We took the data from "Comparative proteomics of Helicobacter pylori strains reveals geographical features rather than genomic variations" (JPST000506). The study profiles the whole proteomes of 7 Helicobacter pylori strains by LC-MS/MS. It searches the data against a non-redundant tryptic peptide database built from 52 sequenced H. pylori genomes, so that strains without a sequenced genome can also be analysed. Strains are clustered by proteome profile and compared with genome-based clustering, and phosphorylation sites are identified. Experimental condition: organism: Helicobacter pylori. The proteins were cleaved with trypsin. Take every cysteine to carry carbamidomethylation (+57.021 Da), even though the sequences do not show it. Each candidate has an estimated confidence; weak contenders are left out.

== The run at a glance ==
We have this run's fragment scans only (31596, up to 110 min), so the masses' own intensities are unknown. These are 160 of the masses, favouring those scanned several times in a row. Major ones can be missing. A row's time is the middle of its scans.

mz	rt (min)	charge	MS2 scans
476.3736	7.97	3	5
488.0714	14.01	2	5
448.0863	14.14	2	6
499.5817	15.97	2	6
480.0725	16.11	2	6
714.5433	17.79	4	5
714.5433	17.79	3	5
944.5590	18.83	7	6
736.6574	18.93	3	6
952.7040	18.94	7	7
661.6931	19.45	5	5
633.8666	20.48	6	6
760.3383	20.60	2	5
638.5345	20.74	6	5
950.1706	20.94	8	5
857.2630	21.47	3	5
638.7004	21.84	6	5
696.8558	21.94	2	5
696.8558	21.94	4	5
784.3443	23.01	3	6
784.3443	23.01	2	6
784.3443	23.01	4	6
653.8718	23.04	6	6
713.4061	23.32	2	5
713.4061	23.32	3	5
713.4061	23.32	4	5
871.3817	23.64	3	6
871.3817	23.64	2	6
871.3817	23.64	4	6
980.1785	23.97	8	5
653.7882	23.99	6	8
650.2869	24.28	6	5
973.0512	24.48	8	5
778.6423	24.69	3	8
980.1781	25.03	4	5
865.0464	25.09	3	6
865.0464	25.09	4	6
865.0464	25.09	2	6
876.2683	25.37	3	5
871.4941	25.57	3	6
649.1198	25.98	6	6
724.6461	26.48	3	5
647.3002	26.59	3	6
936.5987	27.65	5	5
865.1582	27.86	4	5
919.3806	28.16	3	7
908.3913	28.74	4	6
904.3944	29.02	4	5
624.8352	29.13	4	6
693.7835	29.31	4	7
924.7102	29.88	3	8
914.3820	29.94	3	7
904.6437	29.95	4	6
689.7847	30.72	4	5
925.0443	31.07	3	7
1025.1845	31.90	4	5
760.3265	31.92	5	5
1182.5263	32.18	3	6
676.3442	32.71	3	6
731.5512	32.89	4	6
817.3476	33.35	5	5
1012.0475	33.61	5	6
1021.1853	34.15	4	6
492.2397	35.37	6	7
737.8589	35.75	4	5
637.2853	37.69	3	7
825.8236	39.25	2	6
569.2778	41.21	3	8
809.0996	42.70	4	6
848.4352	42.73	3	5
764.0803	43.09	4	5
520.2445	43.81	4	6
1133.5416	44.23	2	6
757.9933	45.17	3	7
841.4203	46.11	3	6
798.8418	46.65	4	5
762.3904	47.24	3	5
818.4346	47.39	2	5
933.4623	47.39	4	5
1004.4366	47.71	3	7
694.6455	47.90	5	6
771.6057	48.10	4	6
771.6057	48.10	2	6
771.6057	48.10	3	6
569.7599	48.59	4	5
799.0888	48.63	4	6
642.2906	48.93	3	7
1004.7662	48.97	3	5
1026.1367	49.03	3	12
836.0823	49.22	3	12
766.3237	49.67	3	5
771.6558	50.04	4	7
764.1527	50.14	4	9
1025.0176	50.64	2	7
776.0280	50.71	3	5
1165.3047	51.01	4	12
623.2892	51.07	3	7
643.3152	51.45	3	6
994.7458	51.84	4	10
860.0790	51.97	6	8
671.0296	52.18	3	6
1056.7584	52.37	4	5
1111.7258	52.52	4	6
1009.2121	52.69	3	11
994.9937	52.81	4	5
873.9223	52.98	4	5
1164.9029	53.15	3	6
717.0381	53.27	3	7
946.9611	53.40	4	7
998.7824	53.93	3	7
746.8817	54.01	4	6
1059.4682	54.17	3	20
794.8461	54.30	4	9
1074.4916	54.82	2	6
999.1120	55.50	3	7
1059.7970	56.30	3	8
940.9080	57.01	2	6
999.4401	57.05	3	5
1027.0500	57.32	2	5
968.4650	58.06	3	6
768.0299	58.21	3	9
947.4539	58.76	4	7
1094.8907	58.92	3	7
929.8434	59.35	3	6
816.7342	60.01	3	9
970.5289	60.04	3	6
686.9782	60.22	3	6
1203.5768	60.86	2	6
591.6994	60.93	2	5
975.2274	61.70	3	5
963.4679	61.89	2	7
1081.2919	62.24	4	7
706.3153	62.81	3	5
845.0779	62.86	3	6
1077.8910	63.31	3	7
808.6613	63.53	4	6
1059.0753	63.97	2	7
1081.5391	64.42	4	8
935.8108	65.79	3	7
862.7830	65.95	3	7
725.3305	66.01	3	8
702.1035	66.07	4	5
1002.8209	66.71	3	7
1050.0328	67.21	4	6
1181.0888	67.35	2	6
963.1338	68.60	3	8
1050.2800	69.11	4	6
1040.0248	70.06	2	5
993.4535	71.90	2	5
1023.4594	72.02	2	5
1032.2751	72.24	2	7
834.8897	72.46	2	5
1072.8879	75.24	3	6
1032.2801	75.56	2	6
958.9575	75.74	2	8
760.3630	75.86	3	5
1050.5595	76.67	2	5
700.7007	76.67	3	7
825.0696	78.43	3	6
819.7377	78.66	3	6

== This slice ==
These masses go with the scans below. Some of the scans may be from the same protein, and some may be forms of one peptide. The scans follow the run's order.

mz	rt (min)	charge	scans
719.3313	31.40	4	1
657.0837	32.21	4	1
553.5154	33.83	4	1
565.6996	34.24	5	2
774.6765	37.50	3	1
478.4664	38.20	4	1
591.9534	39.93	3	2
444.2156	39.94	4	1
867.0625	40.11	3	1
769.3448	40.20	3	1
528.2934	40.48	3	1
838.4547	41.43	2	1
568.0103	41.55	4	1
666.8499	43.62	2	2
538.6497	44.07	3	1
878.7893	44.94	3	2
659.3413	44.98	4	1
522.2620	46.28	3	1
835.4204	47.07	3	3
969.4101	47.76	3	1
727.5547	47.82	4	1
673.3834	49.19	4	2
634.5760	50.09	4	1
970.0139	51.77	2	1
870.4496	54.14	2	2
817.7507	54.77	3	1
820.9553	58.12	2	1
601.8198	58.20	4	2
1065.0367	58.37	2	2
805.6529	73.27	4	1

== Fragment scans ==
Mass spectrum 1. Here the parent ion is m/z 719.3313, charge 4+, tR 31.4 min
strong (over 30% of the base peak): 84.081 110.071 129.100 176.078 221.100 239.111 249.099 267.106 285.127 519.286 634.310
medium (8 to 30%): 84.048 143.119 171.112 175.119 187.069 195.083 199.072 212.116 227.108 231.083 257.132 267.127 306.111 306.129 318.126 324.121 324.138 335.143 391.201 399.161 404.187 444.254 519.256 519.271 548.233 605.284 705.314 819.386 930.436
Candidate peptides:
- EHGLEGVSGLHFHTHCEQNADALCR, probable
Source protein: Carboxynorspermidine/carboxyspermidine decarboxylase (BIZ48_02560, A0A1Q9JAM9)
Ions assigned: 110.071: Imm-H | 143.119: internal GL-CO | 171.112: internal GL | 175.119: y1 | 187.069: internal EG | 239.111: a2 | 249.099: b2-H2O | 267.106: b2 | 306.111: b3-H2O | 318.126: y2-NH3 | 324.138: b3 | 335.143: y2 | 519.271: y4 | 548.233: b5-H2O | 605.284: b6-H2O | 634.310: y5 | 705.314: y6 | 819.386: y7 | 930.436: y8-NH3

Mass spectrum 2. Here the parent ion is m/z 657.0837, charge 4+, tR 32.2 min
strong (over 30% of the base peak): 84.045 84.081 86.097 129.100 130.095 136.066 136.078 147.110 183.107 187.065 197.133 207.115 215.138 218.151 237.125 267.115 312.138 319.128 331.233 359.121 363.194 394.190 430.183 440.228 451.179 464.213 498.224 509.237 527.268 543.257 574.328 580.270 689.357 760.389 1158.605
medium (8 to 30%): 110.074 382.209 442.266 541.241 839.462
Candidate peptides:
- ELSNTAEKEGDKVTVTYADDQLAK, probable
Source protein: DNA protection during starvation protein (dps, P43313)
Ions assigned: 84.045: Imm-E-H2O | 84.081: Imm-K-NH3 | 86.097: Imm-L/I | 129.100: y1-H2O | 136.078: Imm-Y | 147.110: y1 | 215.138: a2 | 218.151: y2 | 331.233: y3 | 359.121: internal DDQ | 442.266: y4-NH3 | 451.179: internal TYAD | 527.268: b5-H2O | 574.328: y5 | 689.357: y6 | 760.389: y7

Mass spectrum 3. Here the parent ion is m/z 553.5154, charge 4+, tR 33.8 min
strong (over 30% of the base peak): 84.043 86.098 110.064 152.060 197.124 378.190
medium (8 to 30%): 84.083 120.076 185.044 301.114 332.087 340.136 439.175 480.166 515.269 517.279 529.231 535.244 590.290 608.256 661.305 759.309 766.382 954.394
Candidate peptides:
- AFNFFKRACDMGSAVSCSR, possible
Source protein: a variant or close relative of Putative beta-lactamase HcpE (hcpE, O25021), if the peptide is right
Ions assigned: 84.083: Imm-K-NH3 | 378.190: b6++ | 535.244: y10++ | 590.290: y5-H2O | 661.305: y6-H2O | 954.394: y9

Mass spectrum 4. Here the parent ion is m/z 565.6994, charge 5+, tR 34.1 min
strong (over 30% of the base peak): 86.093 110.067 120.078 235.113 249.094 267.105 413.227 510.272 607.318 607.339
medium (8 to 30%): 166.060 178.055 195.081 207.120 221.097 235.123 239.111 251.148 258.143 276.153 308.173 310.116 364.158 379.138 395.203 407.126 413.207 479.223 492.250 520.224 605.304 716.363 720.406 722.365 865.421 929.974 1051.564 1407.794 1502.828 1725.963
Candidate peptides:
- NN[Deamidated]GHLIEGDRPNRGEVVVFIPPHEK, likely
- N[Deamidated]NGHLIEGDRPNRGEVVVFIPPHEK, unlikely
Source protein: Signal peptidase I (lepB, A0A7K1P0H8)
Ions assigned for the leading candidate: 86.093: Imm-L/I | 258.143: y2-H2O | 276.153: y2 | 308.173: internal GHL | 310.116: internal N[Deamidated]GH | 364.158: internal PHE | 395.203: y3-H2O | 407.126: b4-NH3 | 413.207: y3 | 492.250: b13+++ | 510.272: y4 | 520.224: b5-NH3 | 607.318: y5 | 720.406: y6 | 929.974: b17++

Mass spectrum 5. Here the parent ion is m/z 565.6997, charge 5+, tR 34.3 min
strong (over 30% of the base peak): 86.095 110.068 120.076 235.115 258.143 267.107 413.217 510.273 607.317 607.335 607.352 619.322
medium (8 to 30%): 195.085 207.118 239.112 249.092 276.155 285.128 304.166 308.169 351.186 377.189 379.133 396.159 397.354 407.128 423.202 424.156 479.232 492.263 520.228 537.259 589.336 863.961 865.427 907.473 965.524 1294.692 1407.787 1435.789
Candidate peptides:
- NN[Deamidated]GHLIEGDRPNRGEVVVFIPPHEK, likely
- N[Deamidated]NGHLIEGDRPNRGEVVVFIPPHEK, unlikely
Source protein: Signal peptidase I (lepB, A0A7K1P0H8)
Ions assigned for the leading candidate: 86.095: Imm-L/I | 207.118: y3++ | 258.143: y2-H2O | 276.155: y2 | 304.166: y5++ | 308.169: internal GHL | 396.159: a4 | 407.128: b4-NH3 | 413.217: y3 | 423.202: internal N[Deamidated]GHL | 424.156: b4 | 492.263: y4-H2O | 510.273: y4 | 520.228: b5-NH3 | 537.259: b5 | 589.336: y5-H2O | 607.317: y5

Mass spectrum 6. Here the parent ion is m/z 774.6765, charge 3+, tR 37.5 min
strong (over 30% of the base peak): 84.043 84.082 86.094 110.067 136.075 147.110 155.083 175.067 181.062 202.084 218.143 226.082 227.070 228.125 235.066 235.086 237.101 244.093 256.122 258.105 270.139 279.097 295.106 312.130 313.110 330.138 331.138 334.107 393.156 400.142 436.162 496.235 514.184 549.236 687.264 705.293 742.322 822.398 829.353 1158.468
Candidate peptides:
- M[Oxidation]SSNLSSVVQDSNQSMDDYAK, confident
Source protein: Chemotaxis protein (BB406_02945, A0AAE5U7Q5)
Ions assigned: 84.043: Imm-Q-NH3 | 84.082: Imm-K-NH3 | 86.094: Imm-L/I | 136.075: Imm-Y | 147.110: y1 | 218.143: y2 | 235.066: b2 | 258.105: b3-CH4SO | 312.130: internal SNQ-H2O | 330.138: internal SNQ | 334.107: internal SMD | 436.162: b4 | 496.235: y4 | 549.236: b5 | 705.293: b7-H2O | 742.322: y6 | 822.398: b8 | 829.353: y7 | 1158.468: y10

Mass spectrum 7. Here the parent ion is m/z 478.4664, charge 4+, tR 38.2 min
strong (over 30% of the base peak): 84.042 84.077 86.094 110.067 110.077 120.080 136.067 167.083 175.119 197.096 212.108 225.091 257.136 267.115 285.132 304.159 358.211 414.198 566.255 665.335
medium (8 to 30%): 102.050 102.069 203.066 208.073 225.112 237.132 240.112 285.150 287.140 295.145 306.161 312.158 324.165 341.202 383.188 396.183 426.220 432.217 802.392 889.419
Candidate peptides: no reliable match

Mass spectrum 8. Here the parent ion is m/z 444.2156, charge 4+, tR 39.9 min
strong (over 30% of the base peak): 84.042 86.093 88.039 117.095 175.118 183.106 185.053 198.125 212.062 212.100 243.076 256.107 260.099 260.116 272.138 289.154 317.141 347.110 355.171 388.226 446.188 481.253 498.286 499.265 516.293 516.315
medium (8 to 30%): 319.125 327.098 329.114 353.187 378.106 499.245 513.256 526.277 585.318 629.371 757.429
Candidate peptides:
- VCWLDDNNQIQVNR, confident
Source protein: NADP-specific glutamate dehydrogenase (gdhA, P55990)
Ions assigned: 84.042: Imm-Q-NH3 | 88.039: Imm-D | 175.118: y1 | 260.099: b2 | 272.138: y2-NH3 | 289.154: y2 | 388.226: y3 | 446.188: b3 | 499.265: y4-NH3 | 516.293: y4 | 629.371: y5 | 757.429: y6

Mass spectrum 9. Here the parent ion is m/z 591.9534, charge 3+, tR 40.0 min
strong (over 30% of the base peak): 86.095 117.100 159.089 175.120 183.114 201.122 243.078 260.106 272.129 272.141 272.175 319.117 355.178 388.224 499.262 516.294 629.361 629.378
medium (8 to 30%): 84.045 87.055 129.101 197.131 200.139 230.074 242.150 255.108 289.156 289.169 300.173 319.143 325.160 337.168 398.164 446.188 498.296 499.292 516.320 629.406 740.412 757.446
Same neutral mass as scan 8, in a different charge state and at about the same time. Shared peaks include that scan's b2, b3, y1, y2, y3, y4, y5 and y6.
Candidate peptides:
- VCWLDDNNQIQVNR, confident
Source protein: NADP-specific glutamate dehydrogenase (gdhA, P55990)
Ions assigned: 84.045: Imm-Q-NH3 | 86.095: Imm-L/I | 87.055: Imm-N | 175.120: y1 | 230.074: internal DN | 242.150: internal QI | 260.106: b2 | 272.141: y2-NH3 | 272.175: internal WL-CO | 289.156: y2 | 300.173: internal WL | 388.224: y3 | 446.188: b3 | 499.262: y4-NH3 | 516.294: y4 | 629.378: y5 | 740.412: y6-NH3 | 757.446: y6

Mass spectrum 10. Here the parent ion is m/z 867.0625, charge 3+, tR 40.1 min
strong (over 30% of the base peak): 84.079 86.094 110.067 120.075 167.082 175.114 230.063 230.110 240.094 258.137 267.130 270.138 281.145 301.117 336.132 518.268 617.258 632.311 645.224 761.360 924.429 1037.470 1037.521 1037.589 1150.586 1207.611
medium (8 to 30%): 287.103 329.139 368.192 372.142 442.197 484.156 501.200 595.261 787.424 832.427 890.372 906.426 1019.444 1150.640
Candidate peptides:
- ACNDGVSEGCTQLGIIYENGQGTR, probable
Source protein: Putative beta-lactamase HcpE (hcpE, O25021)
Ions assigned: 86.094: Imm-L/I | 175.114: y1 | 287.103: internal NDG | 301.117: internal ENG | 518.268: y5 | 632.311: y6 | 761.360: y7 | 906.426: y8-H2O | 924.429: y8 | 1037.521: y9 | 1150.586: y10 | 1207.611: y11

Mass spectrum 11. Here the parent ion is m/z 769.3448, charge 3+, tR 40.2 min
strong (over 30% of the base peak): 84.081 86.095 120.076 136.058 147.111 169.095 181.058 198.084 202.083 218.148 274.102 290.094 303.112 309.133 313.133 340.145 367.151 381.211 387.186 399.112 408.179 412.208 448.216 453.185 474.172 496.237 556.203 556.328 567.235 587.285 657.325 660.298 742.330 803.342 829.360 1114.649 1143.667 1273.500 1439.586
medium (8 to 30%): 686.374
Relative to scan 6, this peptide measures about 16.00 Da lighter. The peaks in common include scan 6's y1, y2, y4 and y7.
Candidate peptides:
- MSSNLSSVVQDSNQSMDDYAK, probable
Source protein: Chemotaxis protein (BB406_02945, A0AAE5U7Q5)
Ions assigned: 84.081: Imm-K-NH3 | 86.095: Imm-L/I | 147.111: y1 | 218.148: y2 | 381.211: y3 | 496.237: y4 | 829.360: y7 | 1273.500: y11

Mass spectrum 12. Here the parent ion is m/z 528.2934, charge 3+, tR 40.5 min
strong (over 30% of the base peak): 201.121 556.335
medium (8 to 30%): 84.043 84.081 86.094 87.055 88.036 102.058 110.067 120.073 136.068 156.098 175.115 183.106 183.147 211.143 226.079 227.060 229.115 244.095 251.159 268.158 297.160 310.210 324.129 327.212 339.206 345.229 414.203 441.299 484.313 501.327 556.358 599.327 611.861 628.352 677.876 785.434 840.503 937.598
Candidate peptides:
- DLNEPLVSVDGLRR, probable
Source protein: a variant or close relative of Alpha-(1,3)-fucosyltransferase (HGK51_05085, A0ABD7CDU9)
Ions assigned: 84.043: Imm-E-H2O | 86.094: Imm-L/I | 87.055: Imm-N | 88.036: a1 | 175.115: y1 | 183.147: internal PL-CO | 201.121: a2 | 211.143: internal PL | 226.079: internal NE-H2O | 229.115: b2 | 244.095: internal NE | 251.159: y4++ | 310.210: internal PLV | 327.212: internal GLR | 484.313: y4-NH3 | 501.327: y4 | 556.335: y10++ | 599.327: y5-NH3 | 611.861: y11-H2O++ | 677.876: y12++ | 785.434: y7-NH3

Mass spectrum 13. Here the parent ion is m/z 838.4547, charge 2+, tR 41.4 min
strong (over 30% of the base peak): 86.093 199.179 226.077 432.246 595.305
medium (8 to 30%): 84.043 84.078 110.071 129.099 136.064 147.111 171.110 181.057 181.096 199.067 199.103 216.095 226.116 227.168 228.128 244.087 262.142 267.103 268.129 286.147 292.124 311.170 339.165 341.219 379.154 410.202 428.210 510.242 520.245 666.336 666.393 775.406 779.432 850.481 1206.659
Candidate peptides:
- IINEPTSAALAYGLDK, confident
Source protein: Chaperone protein DnaK (dnaK, P55994)
Ions assigned: 84.043: Imm-E-H2O | 84.078: Imm-K-NH3 | 147.111: y1 | 199.179: a2 | 227.168: b2 | 262.142: y2 | 292.124: internal AYG | 341.219: b3 | 428.210: internal PTSAA | 432.246: y4 | 595.305: y5 | 666.336: y6 | 779.432: y7 | 850.481: y8 | 1206.659: y12

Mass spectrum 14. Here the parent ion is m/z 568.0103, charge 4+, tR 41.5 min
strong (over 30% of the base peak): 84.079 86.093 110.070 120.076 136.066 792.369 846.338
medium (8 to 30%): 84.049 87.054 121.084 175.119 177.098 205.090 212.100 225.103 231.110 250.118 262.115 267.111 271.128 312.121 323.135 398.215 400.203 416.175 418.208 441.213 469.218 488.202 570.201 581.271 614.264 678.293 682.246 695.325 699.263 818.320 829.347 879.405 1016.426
Candidate peptides:
- NCSHAEFLGFGAVSPNYNER, confident
Source protein: NADH-quinone oxidoreductase subunit I (nuoI, Q9ZJV9)
Ions assigned: 87.054: a1 | 110.070: Imm-H | 175.119: y1 | 400.203: y3-H2O | 418.208: y3 | 570.201: b5 | 581.271: y4 | 678.293: y5-NH3 | 682.246: b6-NH3 | 695.325: y5 | 699.263: b6 | 792.369: y6 | 818.320: a7 | 846.338: b7 | 879.405: y7 | 1016.426: b9

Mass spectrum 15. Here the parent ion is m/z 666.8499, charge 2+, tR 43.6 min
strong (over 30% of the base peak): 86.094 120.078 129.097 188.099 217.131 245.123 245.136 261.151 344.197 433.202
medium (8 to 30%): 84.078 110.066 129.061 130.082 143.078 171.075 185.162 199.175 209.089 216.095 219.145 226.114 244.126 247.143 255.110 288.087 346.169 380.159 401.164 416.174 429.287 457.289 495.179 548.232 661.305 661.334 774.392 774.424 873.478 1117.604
Candidate peptides:
- NTPFVLLDGDNK, confident
Source protein: Two-component sensor histidine kinase (HG562_05190, A0AAE7PFA5)
Ions assigned: 84.078: Imm-K-NH3 | 86.094: Imm-L/I | 120.078: Imm-F | 130.082: y1-NH3 | 188.099: a2 | 216.095: b2 | 244.126: y2-NH3 | 261.151: y2 | 344.197: internal PFV | 346.169: internal TPF | 401.164: internal LDGD | 416.174: y4-NH3 | 433.202: y4 | 548.232: y5 | 661.305: y6 | 774.392: y7 | 873.478: y8 | 1117.604: y10

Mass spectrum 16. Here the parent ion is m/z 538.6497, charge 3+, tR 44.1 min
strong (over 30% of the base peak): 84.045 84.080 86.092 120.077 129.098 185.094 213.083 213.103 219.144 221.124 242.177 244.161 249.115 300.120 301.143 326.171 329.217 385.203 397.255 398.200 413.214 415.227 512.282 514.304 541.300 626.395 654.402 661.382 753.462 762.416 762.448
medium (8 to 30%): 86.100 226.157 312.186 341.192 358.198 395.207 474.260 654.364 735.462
Candidate peptides:
- KLSPDLVVTFVGNPK, confident
Source protein: Iron(III) ABC transporter periplasmic iron-binding protein (BCM300_01602, A0A238GXI4)
Ions assigned: 84.080: Imm-K-NH3 | 120.077: Imm-F | 226.157: y2-H2O | 242.177: b2 | 244.161: y2 | 300.120: internal SPD | 312.186: b3-NH3 | 326.171: internal PDL | 329.217: b3 | 341.192: y3-NH3 | 358.198: y3 | 398.200: y4-NH3 | 415.227: y4 | 514.304: y5 | 541.300: b5 | 654.364: b6 | 661.382: y6 | 735.462: b7-H2O | 753.462: b7 | 762.416: y7

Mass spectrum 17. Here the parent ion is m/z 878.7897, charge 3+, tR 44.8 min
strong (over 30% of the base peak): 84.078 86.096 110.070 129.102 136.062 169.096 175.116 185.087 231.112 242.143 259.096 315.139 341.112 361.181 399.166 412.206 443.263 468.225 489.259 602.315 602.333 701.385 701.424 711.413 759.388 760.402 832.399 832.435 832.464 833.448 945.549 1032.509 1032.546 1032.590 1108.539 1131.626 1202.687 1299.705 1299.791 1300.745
Candidate peptides:
- KSQVFSTAEDNQPAVSIMVLQGER, confident
Source protein: Chaperone protein DnaK (dnaK, P55994)
Ions assigned: 84.078: Imm-K-NH3 | 86.096: Imm-L/I | 175.116: y1 | 361.181: y3 | 443.263: b4 | 489.259: y4 | 602.333: y5 | 701.385: y6 | 760.402: b7-H2O | 832.435: y7 | 945.549: y8 | 1032.546: y9 | 1131.626: y10 | 1202.687: y11 | 1299.705: y12

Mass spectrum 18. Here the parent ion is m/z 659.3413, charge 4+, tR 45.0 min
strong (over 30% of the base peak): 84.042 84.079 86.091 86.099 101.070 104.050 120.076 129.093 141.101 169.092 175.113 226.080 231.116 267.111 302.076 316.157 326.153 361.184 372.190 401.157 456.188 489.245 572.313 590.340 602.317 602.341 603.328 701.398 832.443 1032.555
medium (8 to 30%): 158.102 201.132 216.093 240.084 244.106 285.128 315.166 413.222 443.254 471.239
Same neutral mass as scan 17, in a different charge state and at about the same time. The peaks in common include scan 17's b4, y1, y3, y6, y7 and y9.
Candidate peptides:
- KSQVFSTAEDNQPAVSIMVLQGER, probable
Source protein: Chaperone protein DnaK (dnaK, P55994)
Ions assigned: 84.079: Imm-K-NH3 | 86.099: Imm-L/I | 101.070: Imm-Q | 104.050: Imm-M | 175.113: y1 | 315.166: internal SQV | 361.184: y3 | 443.254: b4 | 471.239: y4-H2O | 489.245: y4 | 572.313: b5-H2O | 590.340: b5 | 602.317: y5 | 701.398: y6 | 832.443: y7 | 1032.555: y9

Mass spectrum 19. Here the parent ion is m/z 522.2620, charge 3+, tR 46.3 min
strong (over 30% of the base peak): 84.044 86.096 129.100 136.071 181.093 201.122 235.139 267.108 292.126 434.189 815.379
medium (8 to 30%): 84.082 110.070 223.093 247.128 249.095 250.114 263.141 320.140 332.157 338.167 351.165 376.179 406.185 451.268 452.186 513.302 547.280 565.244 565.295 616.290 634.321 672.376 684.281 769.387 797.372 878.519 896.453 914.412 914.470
Candidate peptides:
- EHANLSYVYQIVE, confident
Source protein: DUF5718 family protein (RGC53_06470, A0AAW8XG72)
Ions assigned: 84.044: Imm-E-H2O | 86.096: Imm-L/I | 110.070: Imm-H | 201.122: internal LS | 247.128: y2 | 249.095: b2-H2O | 263.141: internal YV | 267.108: b2 | 292.126: internal YQ | 320.140: b3-H2O | 434.189: b4-H2O | 452.186: b4 | 547.280: b5-H2O | 565.295: b5 | 634.321: y5-NH3 | 797.372: b7-H2O | 815.379: b7 | 896.453: b8-H2O | 914.412: b8

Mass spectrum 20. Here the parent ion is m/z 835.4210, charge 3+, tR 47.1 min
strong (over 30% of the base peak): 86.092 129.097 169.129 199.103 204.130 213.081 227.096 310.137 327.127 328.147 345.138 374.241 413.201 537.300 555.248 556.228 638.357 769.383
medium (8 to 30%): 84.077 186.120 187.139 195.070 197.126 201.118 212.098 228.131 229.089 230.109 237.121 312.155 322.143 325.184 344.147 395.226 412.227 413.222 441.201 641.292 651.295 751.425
Candidate peptides:
- QTDIDPVPETLSDNNNLTYGIGK, probable
Source protein: Chemotaxis protein CheW (cheW, O25152)
Ions assigned: 84.077: Imm-K-NH3 | 169.129: internal PV-CO | 186.120: y2-H2O | 197.126: internal PV | 199.103: internal PE-CO | 201.118: internal LS | 204.130: y2 | 212.098: b2-H2O | 213.081: b2-NH3 | 227.096: internal PE | 228.131: internal NL | 229.089: internal NN | 230.109: b2 | 310.137: internal PET-H2O | 312.155: internal DPV | 322.143: internal TYG | 327.127: b3-H2O | 328.147: internal PET | 344.147: internal DID | 345.138: b3 | 374.241: y4 | 441.201: b4-NH3 | 537.300: y5 | 555.248: b5-H2O | 556.228: b5-NH3 | 638.357: y6 | 751.425: y7 | 769.383: b7

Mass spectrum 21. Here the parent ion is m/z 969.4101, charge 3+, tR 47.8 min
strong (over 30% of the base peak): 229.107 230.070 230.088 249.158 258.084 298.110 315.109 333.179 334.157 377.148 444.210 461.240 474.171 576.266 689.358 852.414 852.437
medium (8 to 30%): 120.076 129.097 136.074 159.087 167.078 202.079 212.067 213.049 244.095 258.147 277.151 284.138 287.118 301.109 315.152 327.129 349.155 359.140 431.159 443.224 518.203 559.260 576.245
Candidate peptides:
- DNFWQM[Oxidation]GDSGPCGPCSEIYIDQGEK, probable
Source protein: Alanine--tRNA ligase (alaS, Q9ZJY5)
Ions assigned: 212.067: b2-H2O | 213.049: b2-NH3 | 244.095: internal DQ | 249.158: internal IY-CO | 258.147: y2-H2O | 277.151: internal IY | 315.109: internal GPC | 315.152: internal WQ | 333.179: y3 | 334.157: internal FW | 349.155: a3 | 359.140: b3-H2O | 377.148: b3 | 443.224: y4-H2O | 444.210: y4-NH3 | 461.240: y4 | 474.171: internal PCSE | 576.266: y5 | 852.414: y7

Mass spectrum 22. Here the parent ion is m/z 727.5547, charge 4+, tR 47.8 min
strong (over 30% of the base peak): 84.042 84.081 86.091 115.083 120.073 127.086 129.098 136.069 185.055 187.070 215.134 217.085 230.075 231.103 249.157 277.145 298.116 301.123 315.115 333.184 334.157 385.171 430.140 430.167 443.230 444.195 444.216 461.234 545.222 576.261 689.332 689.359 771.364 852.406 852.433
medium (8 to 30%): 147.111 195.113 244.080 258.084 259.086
Candidate peptides:
- DNFWQM[Oxidation]GDSGPCGPCSEIYIDQGEK picked at isotope +1, likely
- DNFWQ[Deamidated]M[Oxidation]GDSGPCGPCSEIYIDQGEK, unlikely
Source protein: Alanine--tRNA ligase (alaS, Q9ZJY5)
Ions assigned for the leading candidate: 84.042: Imm-E-H2O | 84.081: Imm-K-NH3 | 147.111: y1 | 230.075: b2 | 315.115: internal GPC | 333.184: y3 | 443.230: y4-H2O | 444.216: y4-NH3 | 461.234: y4 | 545.222: b4-H2O | 576.261: y5 | 689.359: y6 | 852.406: y7

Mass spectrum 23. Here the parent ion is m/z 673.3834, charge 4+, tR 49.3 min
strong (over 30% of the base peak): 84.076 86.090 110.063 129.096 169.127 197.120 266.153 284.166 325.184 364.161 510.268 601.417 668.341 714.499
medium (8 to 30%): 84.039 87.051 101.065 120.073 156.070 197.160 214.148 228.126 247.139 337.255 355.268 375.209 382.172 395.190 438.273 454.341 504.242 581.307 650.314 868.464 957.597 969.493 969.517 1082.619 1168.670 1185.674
Candidate peptides:
- KLIVFLNENNVPVQLTSISAPEHK, confident
Source protein: Bacterial non-heme ferritin (ftnA, P52093)
Ions assigned: 169.127: b3-H2O++ | 284.166: y2 | 325.184: internal PVQ | 337.255: b3-H2O | 355.268: b3 | 364.161: internal PEH | 375.209: internal FLN | 395.190: y3-H2O | 438.273: internal PVQL | 454.341: b4 | 504.242: internal FLNE | 510.268: y4 | 581.307: y5 | 601.417: b5 | 650.314: y6-H2O | 668.341: y6 | 714.499: b6 | 868.464: y8 | 957.597: b8 | 969.493: y9 | 1082.619: y10 | 1168.670: b10-NH3 | 1185.674: b10

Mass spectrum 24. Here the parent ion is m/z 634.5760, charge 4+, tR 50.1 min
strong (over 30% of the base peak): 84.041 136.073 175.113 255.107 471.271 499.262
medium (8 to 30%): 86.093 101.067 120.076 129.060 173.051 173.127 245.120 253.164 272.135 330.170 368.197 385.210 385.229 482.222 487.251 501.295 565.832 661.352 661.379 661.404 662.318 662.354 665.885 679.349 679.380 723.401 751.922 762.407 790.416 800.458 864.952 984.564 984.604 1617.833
Candidate peptides:
- DRLNYQQDGDSLEALRPFLER, confident
Source protein: DUF5718 family protein (RGC53_06470, A0AAW8XG72)
Ions assigned: 175.113: y1 | 255.107: b2-NH3 | 272.135: b2 | 330.170: internal SLE | 368.197: b3-NH3 | 385.229: b3 | 471.271: a4 | 482.222: b4-NH3 | 499.262: b4 | 501.295: y8++ | 565.832: y9++ | 661.379: y5 | 662.318: b5 | 665.885: y11++ | 723.401: y12++ | 751.922: y13++ | 762.407: a6 | 790.416: b6 | 800.458: y6-NH3 | 864.952: y15-NH3++ | 984.564: y8-NH3 | 1617.833: y14

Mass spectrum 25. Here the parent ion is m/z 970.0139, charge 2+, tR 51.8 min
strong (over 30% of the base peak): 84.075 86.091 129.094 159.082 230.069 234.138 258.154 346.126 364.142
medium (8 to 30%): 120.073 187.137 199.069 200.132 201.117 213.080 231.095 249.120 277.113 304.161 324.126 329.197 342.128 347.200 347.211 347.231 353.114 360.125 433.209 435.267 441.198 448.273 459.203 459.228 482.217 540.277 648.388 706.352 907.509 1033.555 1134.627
Candidate peptides:
- AKFESLTEDLVEETISK, probable
Source protein: a variant or close relative of Chaperone protein DnaK (dnaK, P55994)
Ions assigned: 200.132: b2 | 234.138: y2 | 329.197: b3-H2O | 346.126: internal TED | 347.211: b3 | 347.231: y3 | 364.142: internal FES | 448.273: y4 | 459.203: internal LTED | 459.228: b4-NH3 | 706.352: y6 | 1033.555: y9

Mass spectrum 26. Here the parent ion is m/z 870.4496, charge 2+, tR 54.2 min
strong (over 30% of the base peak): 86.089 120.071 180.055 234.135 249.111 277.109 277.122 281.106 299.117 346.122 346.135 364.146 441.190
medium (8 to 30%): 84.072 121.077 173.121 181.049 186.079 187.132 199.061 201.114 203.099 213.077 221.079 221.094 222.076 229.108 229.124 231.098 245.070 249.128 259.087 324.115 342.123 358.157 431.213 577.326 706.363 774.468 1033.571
Candidate peptides:
- FESLTEDLVEETISK, probable
Source protein: a variant or close relative of Chaperone protein DnaK (dnaK, P55994)
Ions assigned: 249.128: a2 | 277.122: b2 | 346.135: b3-H2O | 364.146: b3 | 577.326: y5 | 706.363: y6 | 1033.571: y9

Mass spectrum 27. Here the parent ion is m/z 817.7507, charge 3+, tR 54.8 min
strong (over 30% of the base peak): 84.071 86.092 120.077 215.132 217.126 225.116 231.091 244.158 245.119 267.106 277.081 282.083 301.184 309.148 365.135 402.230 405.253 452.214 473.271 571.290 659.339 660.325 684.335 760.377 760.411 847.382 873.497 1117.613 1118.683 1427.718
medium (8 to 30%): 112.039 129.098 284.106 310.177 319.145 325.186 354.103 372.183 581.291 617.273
Candidate peptides:
- ELSSAM[Oxidation]ETEINLPFITADATGPK, probable
Source protein: Chaperone protein DnaK (dnaK, P55994)
Ions assigned: 215.132: a2 | 225.116: b2-H2O | 244.158: y2 | 301.184: y3 | 325.186: internal NLP | 372.183: y8-NH3++ | 402.230: y4 | 473.271: y5 | 571.290: y6-NH3 | 617.273: b6-H2O | 659.339: y7 | 760.377: y8 | 847.382: b8-H2O | 873.497: y9 | 1117.613: y11

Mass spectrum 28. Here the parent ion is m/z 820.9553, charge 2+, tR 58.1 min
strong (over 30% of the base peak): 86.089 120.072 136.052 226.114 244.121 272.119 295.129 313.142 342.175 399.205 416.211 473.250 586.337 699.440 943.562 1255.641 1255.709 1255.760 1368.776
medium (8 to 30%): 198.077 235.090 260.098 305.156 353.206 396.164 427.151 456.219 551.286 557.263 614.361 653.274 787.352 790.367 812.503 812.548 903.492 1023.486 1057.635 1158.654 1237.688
Candidate peptides:
- NGTLPTNMLLIGGPSR, confident
Source protein: Lactate utilization protein C (lutC, A0AAD1DDN1)
Ions assigned: 342.175: y3-NH3 | 399.205: y4-NH3 | 416.211: y4 | 456.219: y5-NH3 | 473.250: y5 | 586.337: y6 | 699.440: y7 | 812.503: y8 | 943.562: y9 | 1057.635: y10 | 1158.654: y11 | 1237.688: y12-H2O | 1255.709: y12 | 1368.776: y13

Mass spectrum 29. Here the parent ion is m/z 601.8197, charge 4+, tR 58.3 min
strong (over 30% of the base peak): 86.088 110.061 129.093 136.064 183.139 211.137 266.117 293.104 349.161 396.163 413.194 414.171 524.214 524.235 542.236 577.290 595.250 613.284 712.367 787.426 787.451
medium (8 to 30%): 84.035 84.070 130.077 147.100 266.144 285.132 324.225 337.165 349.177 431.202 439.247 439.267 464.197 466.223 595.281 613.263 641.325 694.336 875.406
Candidate peptides:
- EFHQAVYEAITSLKPLLDSDK, probable
Source protein: NADP-specific glutamate dehydrogenase (gdhA, P55990)
Ions assigned: 324.225: internal PLL | 337.165: y6-NH3++ | 349.177: y3 | 396.163: b3-H2O | 413.194: internal FHQ | 414.171: b3 | 464.197: y4 | 524.235: b4-H2O | 542.236: b4 | 577.290: y5 | 595.250: b5-H2O | 613.263: b5 | 694.336: b6-H2O | 712.367: b6 | 787.426: y7 | 875.406: b7

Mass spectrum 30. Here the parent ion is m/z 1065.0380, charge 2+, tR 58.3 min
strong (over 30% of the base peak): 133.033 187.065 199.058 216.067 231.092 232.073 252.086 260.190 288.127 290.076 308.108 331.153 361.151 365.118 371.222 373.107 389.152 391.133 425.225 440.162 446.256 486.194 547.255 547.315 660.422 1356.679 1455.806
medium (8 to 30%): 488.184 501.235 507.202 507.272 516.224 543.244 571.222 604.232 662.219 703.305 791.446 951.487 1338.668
Candidate peptides:
- VACETLVSNGFCMITGELK, probable
Source protein: S-adenosylmethionine synthase (metK, P56460)
Ions assigned: 260.190: y2 | 288.127: internal TGE | 331.153: b3 | 371.222: y3-H2O | 391.133: internal CET | 446.256: y4 | 543.244: b5-H2O | 547.315: y5 | 660.422: y6 | 791.446: y7 | 951.487: y8 | 1338.668: y12-H2O | 1356.679: y12

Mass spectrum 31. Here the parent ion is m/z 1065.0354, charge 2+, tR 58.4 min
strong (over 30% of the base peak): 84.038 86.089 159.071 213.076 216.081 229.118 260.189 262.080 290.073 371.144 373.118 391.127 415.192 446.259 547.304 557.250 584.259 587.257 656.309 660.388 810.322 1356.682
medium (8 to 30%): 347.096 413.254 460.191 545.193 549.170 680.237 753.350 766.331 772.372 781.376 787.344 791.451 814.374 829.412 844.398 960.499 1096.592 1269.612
The same precursor as scan 30 and at about the same time. The peaks in common include scan 30's y2, y4, y5, y7 and y12.
Candidate peptides:
- VACETLVSNGFCMITGELK, probable
Source protein: S-adenosylmethionine synthase (metK, P56460)
Ions assigned: 260.189: y2 | 373.118: internal CET-H2O | 391.127: internal CET | 446.259: y4 | 460.191: b4 | 547.304: y5 | 656.309: b6-H2O | 660.388: y6 | 791.451: y7 | 1269.612: y11 | 1356.682: y12

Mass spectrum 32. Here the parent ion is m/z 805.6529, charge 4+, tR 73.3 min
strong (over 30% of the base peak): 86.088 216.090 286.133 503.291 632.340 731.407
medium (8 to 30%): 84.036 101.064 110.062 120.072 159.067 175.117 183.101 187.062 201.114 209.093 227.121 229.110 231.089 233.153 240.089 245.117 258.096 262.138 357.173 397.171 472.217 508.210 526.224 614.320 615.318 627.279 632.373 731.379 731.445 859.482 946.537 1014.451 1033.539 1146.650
Candidate peptides:
- DAIGDLFSQITESAHTEEELSSKVEQLSR, likely
- DAIGDLFSQITESAHTEEELSSQVEQLSR, unlikely
Source protein: Chemotaxis protein (BB406_02945, A0AAE5U7Q5), if the peptide is right
Ions assigned for the leading candidate: 175.117: y1 | 245.117: y2-NH3 | 357.173: b4 | 472.217: b5 | 503.291: y4 | 614.320: y5-H2O | 615.318: y5-NH3 | 632.340: y5 | 731.407: y6 | 859.482: y7 | 946.537: y8 | 1033.539: y9 | 1146.650: y10

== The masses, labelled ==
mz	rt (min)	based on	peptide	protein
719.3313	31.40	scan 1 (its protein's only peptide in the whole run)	EHGLEGVSGLHFHTHCEQNADALCR	Carboxynorspermidine/carboxyspermidine decarboxylase (A0A1Q9JAM9) (rests on one peptide)
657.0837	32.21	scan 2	ELSNTAEKEGDKVTVTYADDQLAK	dps
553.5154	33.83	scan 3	AFNFFKRACDMGSAVSCSR (uncertain)	a variant or close relative of hcpE, if the peptide is right
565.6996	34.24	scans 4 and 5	NN[Deamidated]GHLIEGDRPNRGEVVVFIPPHEK (site uncertain)	lepB
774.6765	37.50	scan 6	M[Oxidation]SSNLSSVVQDSNQSMDDYAK	Chemotaxis protein (A0AAE5U7Q5)
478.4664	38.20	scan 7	unassigned	-
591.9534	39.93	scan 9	VCWLDDNNQIQVNR	gdhA
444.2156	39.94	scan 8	VCWLDDNNQIQVNR	gdhA
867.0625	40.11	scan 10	ACNDGVSEGCTQLGIIYENGQGTR	hcpE
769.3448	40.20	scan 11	MSSNLSSVVQDSNQSMDDYAK	Chemotaxis protein (A0AAE5U7Q5)
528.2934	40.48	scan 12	DLNEPLVSVDGLRR	a variant or close relative of Alpha-(1,3)-fucosyltransferase (A0ABD7CDU9)
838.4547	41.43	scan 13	IINEPTSAALAYGLDK	dnaK
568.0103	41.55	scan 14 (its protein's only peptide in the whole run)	NCSHAEFLGFGAVSPNYNER	nuoI (rests on one peptide)
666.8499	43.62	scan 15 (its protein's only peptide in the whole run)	NTPFVLLDGDNK	Two-component sensor histidine kinase (A0AAE7PFA5) (rests on one peptide)
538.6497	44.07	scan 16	KLSPDLVVTFVGNPK	Iron(III) ABC transporter periplasmic iron-binding protein (A0A238GXI4)
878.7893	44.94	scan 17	KSQVFSTAEDNQPAVSIMVLQGER	dnaK
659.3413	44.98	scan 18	KSQVFSTAEDNQPAVSIMVLQGER	dnaK
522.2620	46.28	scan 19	EHANLSYVYQIVE	DUF5718 family protein (A0AAW8XG72)
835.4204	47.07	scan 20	QTDIDPVPETLSDNNNLTYGIGK	cheW
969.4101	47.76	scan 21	DNFWQM[Oxidation]GDSGPCGPCSEIYIDQGEK	alaS
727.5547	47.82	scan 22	DNFWQM[Oxidation]GDSGPCGPCSEIYIDQGEK picked at isotope +1 (uncertain)	alaS
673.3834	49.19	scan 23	KLIVFLNENNVPVQLTSISAPEHK	ftnA
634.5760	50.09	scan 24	DRLNYQQDGDSLEALRPFLER	DUF5718 family protein (A0AAW8XG72)
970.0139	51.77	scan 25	AKFESLTEDLVEETISK	a variant or close relative of dnaK
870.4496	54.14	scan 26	FESLTEDLVEETISK	a variant or close relative of dnaK
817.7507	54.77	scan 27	ELSSAM[Oxidation]ETEINLPFITADATGPK	dnaK
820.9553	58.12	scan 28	NGTLPTNMLLIGGPSR	lutC
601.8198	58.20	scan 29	EFHQAVYEAITSLKPLLDSDK	gdhA
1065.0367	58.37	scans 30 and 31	VACETLVSNGFCMITGELK	metK
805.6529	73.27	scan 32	DAIGDLFSQITESAHTEEELSSKVEQLSR (uncertain)	Chemotaxis protein (A0AAE5U7Q5), if the peptide is right

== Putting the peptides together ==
- Scans 8, 9 and 29: 2 peptides of NADP-specific glutamate dehydrogenase (gdhA, P55990). These scans cover residues 19-39 and 61-74 of its 448 residues.
- Scans 13, 17, 18, 25, 26 and 27: 5 peptides of Chaperone protein DnaK (dnaK, P55994) or of its close relatives.
- Scans 19 and 24: 2 peptides of DUF5718 family protein (RGC53_06470, A0AAW8XG72). These scans cover residues 184-204 and 263-275 of its 275 residues.